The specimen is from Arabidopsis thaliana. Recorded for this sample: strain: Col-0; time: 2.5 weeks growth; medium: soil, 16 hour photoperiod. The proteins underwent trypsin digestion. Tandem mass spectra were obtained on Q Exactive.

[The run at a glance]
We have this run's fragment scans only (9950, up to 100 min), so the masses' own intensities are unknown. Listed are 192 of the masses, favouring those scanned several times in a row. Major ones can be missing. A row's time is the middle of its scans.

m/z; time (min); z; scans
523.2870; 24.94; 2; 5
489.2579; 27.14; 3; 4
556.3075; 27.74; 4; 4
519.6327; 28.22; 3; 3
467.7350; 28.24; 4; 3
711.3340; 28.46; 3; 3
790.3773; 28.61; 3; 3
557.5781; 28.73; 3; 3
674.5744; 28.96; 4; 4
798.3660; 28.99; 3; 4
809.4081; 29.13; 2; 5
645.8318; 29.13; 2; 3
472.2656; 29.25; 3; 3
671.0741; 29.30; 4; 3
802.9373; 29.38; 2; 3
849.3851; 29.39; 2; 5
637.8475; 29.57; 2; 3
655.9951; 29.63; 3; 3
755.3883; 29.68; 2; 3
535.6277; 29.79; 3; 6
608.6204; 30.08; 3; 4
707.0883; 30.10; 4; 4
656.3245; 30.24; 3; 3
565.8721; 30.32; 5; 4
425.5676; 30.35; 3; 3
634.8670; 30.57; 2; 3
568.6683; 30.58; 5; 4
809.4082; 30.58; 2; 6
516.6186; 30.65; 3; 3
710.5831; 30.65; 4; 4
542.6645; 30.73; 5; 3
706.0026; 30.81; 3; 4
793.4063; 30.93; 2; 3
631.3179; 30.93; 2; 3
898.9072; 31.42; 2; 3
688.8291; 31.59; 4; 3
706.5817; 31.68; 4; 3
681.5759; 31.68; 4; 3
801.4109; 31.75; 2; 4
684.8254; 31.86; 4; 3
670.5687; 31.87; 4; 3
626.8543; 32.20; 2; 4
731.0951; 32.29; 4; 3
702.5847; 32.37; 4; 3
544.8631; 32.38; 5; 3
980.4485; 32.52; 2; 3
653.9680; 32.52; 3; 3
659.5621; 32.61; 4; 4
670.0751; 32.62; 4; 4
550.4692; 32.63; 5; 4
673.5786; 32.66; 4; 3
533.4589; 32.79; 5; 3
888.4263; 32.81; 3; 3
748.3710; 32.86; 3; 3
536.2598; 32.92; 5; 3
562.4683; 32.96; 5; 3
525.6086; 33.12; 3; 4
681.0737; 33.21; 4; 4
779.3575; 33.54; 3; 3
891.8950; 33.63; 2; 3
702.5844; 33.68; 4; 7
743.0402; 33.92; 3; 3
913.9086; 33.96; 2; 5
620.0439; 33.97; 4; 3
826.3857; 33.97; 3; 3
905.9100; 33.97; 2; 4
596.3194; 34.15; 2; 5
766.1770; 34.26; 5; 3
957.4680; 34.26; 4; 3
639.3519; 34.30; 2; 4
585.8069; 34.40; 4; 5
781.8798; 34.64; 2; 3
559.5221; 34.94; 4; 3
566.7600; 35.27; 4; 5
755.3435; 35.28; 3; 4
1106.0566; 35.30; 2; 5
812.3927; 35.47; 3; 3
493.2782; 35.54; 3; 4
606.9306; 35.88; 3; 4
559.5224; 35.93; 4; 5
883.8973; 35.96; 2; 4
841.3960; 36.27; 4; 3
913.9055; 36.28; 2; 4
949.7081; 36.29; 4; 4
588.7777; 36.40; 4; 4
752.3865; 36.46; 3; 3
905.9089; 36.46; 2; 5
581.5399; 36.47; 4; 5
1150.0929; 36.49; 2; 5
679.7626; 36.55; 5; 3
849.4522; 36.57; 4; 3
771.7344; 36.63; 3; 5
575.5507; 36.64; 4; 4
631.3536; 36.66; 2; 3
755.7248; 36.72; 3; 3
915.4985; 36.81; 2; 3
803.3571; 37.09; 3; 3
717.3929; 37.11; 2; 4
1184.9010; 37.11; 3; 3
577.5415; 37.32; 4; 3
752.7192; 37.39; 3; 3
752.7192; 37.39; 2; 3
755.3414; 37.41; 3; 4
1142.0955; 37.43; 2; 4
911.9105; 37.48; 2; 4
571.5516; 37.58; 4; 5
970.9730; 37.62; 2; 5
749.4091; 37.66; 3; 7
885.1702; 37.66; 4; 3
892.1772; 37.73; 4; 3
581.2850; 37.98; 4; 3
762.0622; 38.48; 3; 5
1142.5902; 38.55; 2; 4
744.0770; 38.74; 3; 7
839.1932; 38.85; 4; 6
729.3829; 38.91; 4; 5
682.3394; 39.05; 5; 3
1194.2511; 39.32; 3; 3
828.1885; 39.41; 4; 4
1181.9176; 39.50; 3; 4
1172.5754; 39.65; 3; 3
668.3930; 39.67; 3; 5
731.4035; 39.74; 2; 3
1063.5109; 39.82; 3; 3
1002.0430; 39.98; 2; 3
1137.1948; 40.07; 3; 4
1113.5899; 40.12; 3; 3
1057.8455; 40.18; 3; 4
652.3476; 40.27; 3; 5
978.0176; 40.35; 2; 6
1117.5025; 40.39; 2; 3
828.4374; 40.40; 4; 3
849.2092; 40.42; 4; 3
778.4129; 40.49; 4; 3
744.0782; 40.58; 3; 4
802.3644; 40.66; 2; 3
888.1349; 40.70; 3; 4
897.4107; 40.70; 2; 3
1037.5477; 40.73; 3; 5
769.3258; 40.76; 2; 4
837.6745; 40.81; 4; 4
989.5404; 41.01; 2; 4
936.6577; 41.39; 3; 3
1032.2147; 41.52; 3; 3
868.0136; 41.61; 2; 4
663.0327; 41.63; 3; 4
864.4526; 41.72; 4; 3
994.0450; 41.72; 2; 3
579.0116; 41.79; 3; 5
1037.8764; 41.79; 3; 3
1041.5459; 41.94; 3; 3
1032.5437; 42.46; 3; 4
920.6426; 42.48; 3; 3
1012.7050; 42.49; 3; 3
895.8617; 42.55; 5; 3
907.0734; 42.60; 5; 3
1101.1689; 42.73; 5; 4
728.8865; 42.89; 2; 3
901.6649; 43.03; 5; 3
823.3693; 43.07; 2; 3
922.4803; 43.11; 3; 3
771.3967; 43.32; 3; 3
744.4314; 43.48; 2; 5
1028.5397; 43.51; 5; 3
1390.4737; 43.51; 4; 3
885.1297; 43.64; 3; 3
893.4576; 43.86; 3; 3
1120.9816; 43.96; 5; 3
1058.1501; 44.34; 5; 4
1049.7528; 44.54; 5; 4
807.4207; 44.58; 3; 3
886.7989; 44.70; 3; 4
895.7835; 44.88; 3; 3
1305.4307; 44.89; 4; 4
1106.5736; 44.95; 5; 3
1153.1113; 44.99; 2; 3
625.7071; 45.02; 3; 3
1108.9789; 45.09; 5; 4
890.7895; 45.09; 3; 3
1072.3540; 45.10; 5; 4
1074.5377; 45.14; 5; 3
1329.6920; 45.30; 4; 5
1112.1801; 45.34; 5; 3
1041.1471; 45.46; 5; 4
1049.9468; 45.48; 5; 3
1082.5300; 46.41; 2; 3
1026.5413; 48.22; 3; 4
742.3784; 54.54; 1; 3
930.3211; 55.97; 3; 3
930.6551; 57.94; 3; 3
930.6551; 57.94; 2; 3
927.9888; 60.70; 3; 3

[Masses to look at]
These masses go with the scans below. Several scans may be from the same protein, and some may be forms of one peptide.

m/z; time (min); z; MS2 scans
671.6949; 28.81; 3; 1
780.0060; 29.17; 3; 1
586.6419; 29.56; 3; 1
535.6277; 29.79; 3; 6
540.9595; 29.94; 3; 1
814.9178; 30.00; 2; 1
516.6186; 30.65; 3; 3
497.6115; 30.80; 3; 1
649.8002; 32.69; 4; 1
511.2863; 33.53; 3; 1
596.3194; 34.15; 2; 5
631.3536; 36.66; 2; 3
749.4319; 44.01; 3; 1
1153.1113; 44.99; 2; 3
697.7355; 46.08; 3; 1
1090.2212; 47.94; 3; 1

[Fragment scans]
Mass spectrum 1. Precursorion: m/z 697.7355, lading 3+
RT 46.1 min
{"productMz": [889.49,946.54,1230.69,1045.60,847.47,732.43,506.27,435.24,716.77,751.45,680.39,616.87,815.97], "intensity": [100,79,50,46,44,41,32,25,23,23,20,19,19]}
Assignments: 435.24 (y3), 506.27 (y4), 680.39 (b12^2+), 732.43 (y6), 751.45 (y13^2+), 815.97 (y14^2+), 847.47 (y7), 889.49 (y15^2+), 946.54 (y8), 1045.60 (y9)
Rank 1: LSIFETGIK[Carbamidomethyl]VVDLLAPYR - 70%
Protein: ATP synthase subunit beta, chloroplastic (atpB, P19366), if the peptide is right

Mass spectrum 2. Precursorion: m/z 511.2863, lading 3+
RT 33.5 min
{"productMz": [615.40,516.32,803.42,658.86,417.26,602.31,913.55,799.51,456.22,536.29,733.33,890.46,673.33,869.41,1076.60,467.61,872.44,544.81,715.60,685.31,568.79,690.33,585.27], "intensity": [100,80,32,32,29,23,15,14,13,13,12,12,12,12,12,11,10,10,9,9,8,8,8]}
Assignments: 417.26 (y3), 467.61 (y12^3+), 516.32 (y4), 615.40 (y5), 673.33 (int(PNIYNA)), 733.33 (b6), 799.51 (y7), 913.55 (y8), 1076.60 (y9)
Rank 1: MPNIYNALVVK[Carbamidomethyl]GR - 70%
Protein: ATP synthase subunit beta, chloroplastic (atpB, P19366), if the peptide is right

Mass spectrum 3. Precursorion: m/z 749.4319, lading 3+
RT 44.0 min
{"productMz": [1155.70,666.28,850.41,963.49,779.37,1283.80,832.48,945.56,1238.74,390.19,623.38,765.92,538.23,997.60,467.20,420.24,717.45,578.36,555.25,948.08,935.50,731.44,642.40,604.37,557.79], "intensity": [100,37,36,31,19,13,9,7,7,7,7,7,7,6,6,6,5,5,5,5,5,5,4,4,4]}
Assignments: 390.19 (b7^2+), 420.24 (y4), 538.23 (b5), 578.36 (y11^2+), 604.37 (y6), 623.38 (int(PLIDLA)), 642.40 (y12^2+), 666.28 (b6), 717.45 (y7), 779.37 (b7), 832.48 (y8), 850.41 (b8), 935.50 (a9), 945.56 (y9), 948.08 (y18^2+), 963.49 (b9), 997.60 (y19^2+), 1155.70 (y11), 1283.80 (y12)
Rank 1: HDVDAQIALKPLIDLALSVSK - 99%
Protein: Phosphoglucomutase, chloroplastic (PGMP, Q9SCY0)

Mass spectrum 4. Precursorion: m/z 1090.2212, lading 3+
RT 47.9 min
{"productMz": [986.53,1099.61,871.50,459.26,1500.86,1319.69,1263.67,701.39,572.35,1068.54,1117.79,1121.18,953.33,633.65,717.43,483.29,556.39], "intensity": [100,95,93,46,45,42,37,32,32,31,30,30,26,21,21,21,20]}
Assignments: 459.26 (y4), 572.35 (y5), 701.39 (y6), 871.50 (y8), 986.53 (y9), 1068.54 (b10), 1099.61 (y10), 1319.69 (y12)
Rank 1: SAPLTVEEQIMTIYTGTNGYLDGLEIGQVR - 90%
Protein: ATP synthase subunit alpha, chloroplastic (atpA, P56757)

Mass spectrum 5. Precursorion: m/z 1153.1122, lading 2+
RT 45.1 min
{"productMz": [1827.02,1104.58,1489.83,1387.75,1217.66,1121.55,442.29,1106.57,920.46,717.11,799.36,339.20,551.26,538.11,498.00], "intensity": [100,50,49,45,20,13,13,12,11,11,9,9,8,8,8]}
Assignments: no ion series assigned
Rank 1: unidentified

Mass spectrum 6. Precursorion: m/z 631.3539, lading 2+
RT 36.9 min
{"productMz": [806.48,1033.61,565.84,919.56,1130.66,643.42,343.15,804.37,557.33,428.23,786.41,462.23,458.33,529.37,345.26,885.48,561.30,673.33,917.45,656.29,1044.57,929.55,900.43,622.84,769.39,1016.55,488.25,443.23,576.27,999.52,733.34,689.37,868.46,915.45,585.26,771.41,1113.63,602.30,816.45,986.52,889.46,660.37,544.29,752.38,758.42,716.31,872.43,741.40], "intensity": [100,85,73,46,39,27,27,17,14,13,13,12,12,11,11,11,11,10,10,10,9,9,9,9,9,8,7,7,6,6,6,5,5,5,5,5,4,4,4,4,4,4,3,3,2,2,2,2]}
Assignments: 343.15 (b3), 458.33 (y4), 462.23 (int(IYNA)), 488.25 (int(PNIY)), 529.37 (y5), 557.33 (y10-NH3^2+), 565.84 (y10^2+), 602.30 (int(PNIYN)), 622.84 (parent-NH3^2+), 643.42 (y6), 673.33 (int(PNIYNA)), 716.31 (b6-NH3), 733.34 (b6), 804.37 (b7), 806.48 (y7), 889.46 (a8), 900.43 (b8-NH3), 917.45 (b8), 919.56 (y8), 1033.61 (y9), 1113.63 (y10-NH3), 1130.66 (y10)
Rank 1: MPNIYNALVVK - 99%
Protein: ATP synthase subunit beta, chloroplastic (atpB, P19366)

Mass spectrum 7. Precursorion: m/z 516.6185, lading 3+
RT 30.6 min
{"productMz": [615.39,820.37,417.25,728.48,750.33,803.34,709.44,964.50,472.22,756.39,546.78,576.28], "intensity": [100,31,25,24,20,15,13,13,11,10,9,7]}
Assignments: 417.25 (y3), 472.22 (b4), 615.39 (y5), 728.48 (y6), 803.34 (b7-NH3), 820.37 (b7)
Rank 1: M[Oxidation]PNIYNALVVK[Carbamidomethyl]GR - 35%
Protein: ATP synthase subunit beta, chloroplastic (atpB, P19366), if the peptide is right

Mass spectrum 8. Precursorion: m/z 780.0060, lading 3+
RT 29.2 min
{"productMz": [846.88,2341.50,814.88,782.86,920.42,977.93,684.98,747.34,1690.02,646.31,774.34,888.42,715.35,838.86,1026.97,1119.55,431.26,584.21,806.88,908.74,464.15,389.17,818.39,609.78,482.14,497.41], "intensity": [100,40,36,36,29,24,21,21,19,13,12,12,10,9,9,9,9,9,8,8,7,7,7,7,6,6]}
Assignments: 431.26 (y4), 646.31 (y12^2+), 747.34 (y14^2+), 774.34 (parent-NH3^3+), 782.86 (y15^2+), 814.88 (y17-CH4SO^2+), 846.88 (y17^2+), 888.42 (y18-CH4SO^2+), 920.42 (y18^2+), 977.93 (y19^2+), 1119.55 (y10)
Rank 1: DNGPDFGAASDGDGDRNM[Oxidation]VLGNK - 90%
Protein: Phosphoglucomutase, chloroplastic (PGMP, Q9SCY0)

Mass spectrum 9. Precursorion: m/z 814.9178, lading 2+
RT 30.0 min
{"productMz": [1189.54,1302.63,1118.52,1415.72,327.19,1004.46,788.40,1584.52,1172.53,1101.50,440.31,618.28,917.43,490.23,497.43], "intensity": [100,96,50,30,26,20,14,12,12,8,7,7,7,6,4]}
Assignments: 490.23 (y4), 618.28 (y5), 788.40 (y7), 917.43 (y8), 1004.46 (y9), 1101.50 (y10-NH3), 1118.52 (y10), 1172.53 (y11-NH3), 1189.54 (y11), 1302.63 (y12), 1415.72 (y13)
Rank 1: NVIIANSEGIQEADR - 99%
Protein: Glucose-1-phosphate adenylyltransferase large subunit 1, chloroplastic (ADG2, P55229)

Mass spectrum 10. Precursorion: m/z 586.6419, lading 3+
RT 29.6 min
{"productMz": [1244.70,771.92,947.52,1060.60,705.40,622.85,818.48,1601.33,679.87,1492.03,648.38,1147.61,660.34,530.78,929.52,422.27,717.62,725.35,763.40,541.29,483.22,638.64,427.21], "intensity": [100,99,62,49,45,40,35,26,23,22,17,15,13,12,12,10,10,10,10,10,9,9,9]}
Assignments: 422.27 (y3), 483.22 (int(PSNPS)), 622.85 (y11^2+), 648.38 (y5), 679.87 (y12^2+), 705.40 (y6), 763.40 (y14-NH3^2+), 771.92 (y14^2+), 818.48 (y7), 929.52 (y8-H2O), 947.52 (y8), 1060.60 (y9), 1244.70 (y11)
Rank 1: TNPSNPSIELGPEFKK - 99%
Protein: UTP--glucose-1-phosphate uridylyltransferase 2 (UGP2, Q9M9P3)

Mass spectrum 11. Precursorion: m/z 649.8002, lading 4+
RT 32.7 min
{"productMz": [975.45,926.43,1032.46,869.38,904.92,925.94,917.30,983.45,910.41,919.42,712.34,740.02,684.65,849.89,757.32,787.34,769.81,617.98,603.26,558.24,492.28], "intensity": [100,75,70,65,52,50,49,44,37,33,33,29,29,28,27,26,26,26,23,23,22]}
Assignments: no ion series assigned
Rank 1: unassigned

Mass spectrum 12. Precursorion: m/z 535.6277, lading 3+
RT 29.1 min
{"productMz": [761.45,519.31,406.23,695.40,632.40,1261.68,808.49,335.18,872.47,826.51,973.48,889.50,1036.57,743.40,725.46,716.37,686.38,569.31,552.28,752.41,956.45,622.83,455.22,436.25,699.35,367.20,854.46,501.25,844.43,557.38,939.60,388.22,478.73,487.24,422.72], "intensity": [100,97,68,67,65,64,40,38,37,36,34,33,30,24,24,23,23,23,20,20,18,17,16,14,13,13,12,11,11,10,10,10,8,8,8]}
Assignments: 388.22 (y4-H2O), 406.23 (y4), 422.72 (b7^2+), 436.25 (y8-H2O^2+), 478.73 (b8-NH3^2+), 487.24 (b8^2+), 519.31 (y5), 552.28 (b5-NH3), 569.31 (b5), 622.83 (y11-NH3^2+), 632.40 (y6), 686.38 (y12-H2O^2+), 695.40 (y12^2+), 699.35 (b6-NH3), 716.37 (b6), 743.40 (y13-H2O^2+), 752.41 (y13^2+), 761.45 (y7), 844.43 (b7), 872.47 (y8-NH3), 889.50 (y8), 956.45 (b8-NH3), 973.48 (b8), 1036.57 (y9), 1261.68 (y11)
Rank 1: TNKPQFQEIIASTK - 99%
Protein: ATP synthase subunit alpha, chloroplastic (atpA, P56757)

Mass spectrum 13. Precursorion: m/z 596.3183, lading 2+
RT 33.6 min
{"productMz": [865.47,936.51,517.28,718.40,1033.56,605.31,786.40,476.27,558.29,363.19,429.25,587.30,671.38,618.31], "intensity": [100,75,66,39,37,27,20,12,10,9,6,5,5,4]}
Assignments: 363.19 (y3), 429.25 (int(PAFI)), 476.27 (y4), 517.28 (y9^2+), 558.29 (int(PAFIE)), 587.30 (parent-H2O^2+), 605.31 (y5), 671.38 (int(PAFIEL)), 718.40 (y6), 865.47 (y7), 936.51 (y8), 1033.56 (y9)
Rank 1: SAPAFIELDTK - 99%
Protein: ATP synthase subunit beta, chloroplastic (atpB, P19366)

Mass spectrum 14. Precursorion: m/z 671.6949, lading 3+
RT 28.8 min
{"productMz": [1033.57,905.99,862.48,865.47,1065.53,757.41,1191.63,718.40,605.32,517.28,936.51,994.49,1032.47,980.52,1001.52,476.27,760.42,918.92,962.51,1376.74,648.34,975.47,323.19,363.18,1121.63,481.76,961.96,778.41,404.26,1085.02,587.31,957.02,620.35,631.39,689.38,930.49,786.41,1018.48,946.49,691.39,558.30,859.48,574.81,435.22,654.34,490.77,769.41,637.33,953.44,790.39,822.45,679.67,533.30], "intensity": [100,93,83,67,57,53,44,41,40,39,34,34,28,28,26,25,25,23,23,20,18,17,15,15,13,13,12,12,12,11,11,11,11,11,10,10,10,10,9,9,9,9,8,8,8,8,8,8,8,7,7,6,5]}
Relative to scan 13, this peptide measures about 821.44 Da heavier. The peaks in common include that scan's y3, y4, y5, y6, y7, y8, y9 and y9^2+.
Assignments: 363.18 (y3), 476.27 (y4), 481.76 (b9-H2O^2+), 490.77 (b9^2+), 517.28 (y9^2+), 574.81 (b11^2+), 587.31 (y5-H2O), 605.32 (y5), 620.35 (int(PIHK[Carbamidomethyl]S)), 637.33 (b6), 648.34 (b12^2+), 691.39 (int(PIHK[Carbamidomethyl]SA)), 718.40 (y6), 757.41 (y13^2+), 769.41 (b14^2+), 822.45 (b7), 862.48 (y15^2+), 865.47 (y7), 905.99 (y16^2+), 936.51 (y8), 962.51 (b9-H2O), 980.52 (b9), 1033.57 (y9), 1191.63 (y11), 1376.74 (y12)
Rank 1: TTSPIHK[Carbamidomethyl]SAPAFIELDTK - 85%
Protein: ATP synthase subunit beta, chloroplastic (atpB, P19366)

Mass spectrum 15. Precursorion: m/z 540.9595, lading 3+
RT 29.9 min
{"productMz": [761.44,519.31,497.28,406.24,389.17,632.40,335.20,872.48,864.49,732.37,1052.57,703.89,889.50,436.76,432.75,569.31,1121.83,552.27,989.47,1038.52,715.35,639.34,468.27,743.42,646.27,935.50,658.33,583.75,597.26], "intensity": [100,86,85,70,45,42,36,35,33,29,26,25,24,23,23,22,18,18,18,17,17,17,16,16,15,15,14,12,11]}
Assignments: no ion series assigned
Rank 1: unidentified

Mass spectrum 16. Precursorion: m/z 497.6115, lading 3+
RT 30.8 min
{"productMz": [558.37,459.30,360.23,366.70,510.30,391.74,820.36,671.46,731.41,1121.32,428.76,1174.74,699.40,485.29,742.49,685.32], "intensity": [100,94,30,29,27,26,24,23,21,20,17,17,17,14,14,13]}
Assignments: 360.23 (y3), 428.76 (y8^2+), 459.30 (y4), 510.30 (y9^2+), 558.37 (y5), 671.46 (y6), 685.32 (b6-CH4SO), 742.49 (y7), 820.36 (b7)
Rank 1: M[Oxidation]PNIYNALVVKGR - 99%
Protein: ATP synthase subunit beta, chloroplastic (atpB, P19366)

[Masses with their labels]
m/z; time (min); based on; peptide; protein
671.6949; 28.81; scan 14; TTSPIHK[Carbamidomethyl]SAPAFIELDTK; atpB
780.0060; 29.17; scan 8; DNGPDFGAASDGDGDRNM[Oxidation]VLGNK; PGMP
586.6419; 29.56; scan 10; TNPSNPSIELGPEFKK; UGP2
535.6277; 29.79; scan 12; TNKPQFQEIIASTK; atpA
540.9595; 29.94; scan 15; unassigned; -
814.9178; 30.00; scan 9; NVIIANSEGIQEADR; ADG2
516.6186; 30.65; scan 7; M[Oxidation]PNIYNALVVK[Carbamidomethyl]GR (only a guess); atpB, if the peptide is right
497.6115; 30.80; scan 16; M[Oxidation]PNIYNALVVKGR; atpB
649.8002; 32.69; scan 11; unassigned; -
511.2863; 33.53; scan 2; MPNIYNALVVK[Carbamidomethyl]GR (uncertain); atpB, if the peptide is right
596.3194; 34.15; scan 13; SAPAFIELDTK; atpB
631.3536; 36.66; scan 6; MPNIYNALVVK; atpB
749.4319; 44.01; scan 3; HDVDAQIALKPLIDLALSVSK; PGMP
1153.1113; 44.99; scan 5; unassigned; -
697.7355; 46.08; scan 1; LSIFETGIK[Carbamidomethyl]VVDLLAPYR (uncertain); atpB, if the peptide is right
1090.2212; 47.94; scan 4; SAPLTVEEQIMTIYTGTNGYLDGLEIGQVR; atpA

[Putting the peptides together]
- Scans 3 and 8: 2 peptides of Phosphoglucomutase, chloroplastic (PGMP, Q9SCY0). These scans cover residues 336-358 and 589-609 of its 623 residues.
- Scans 4 and 12: 2 peptides of ATP synthase subunit alpha, chloroplastic (atpA, P56757). These scans cover residues 426-455 and 467-480 of its 507 residues.
- Scans 6, 13, 14 and 16: 4 peptides of ATP synthase subunit beta, chloroplastic (atpB, P19366). These scans cover residues 40-52 and 128-145 of its 498 residues. Scans 1, 2 and 7 may belong here too.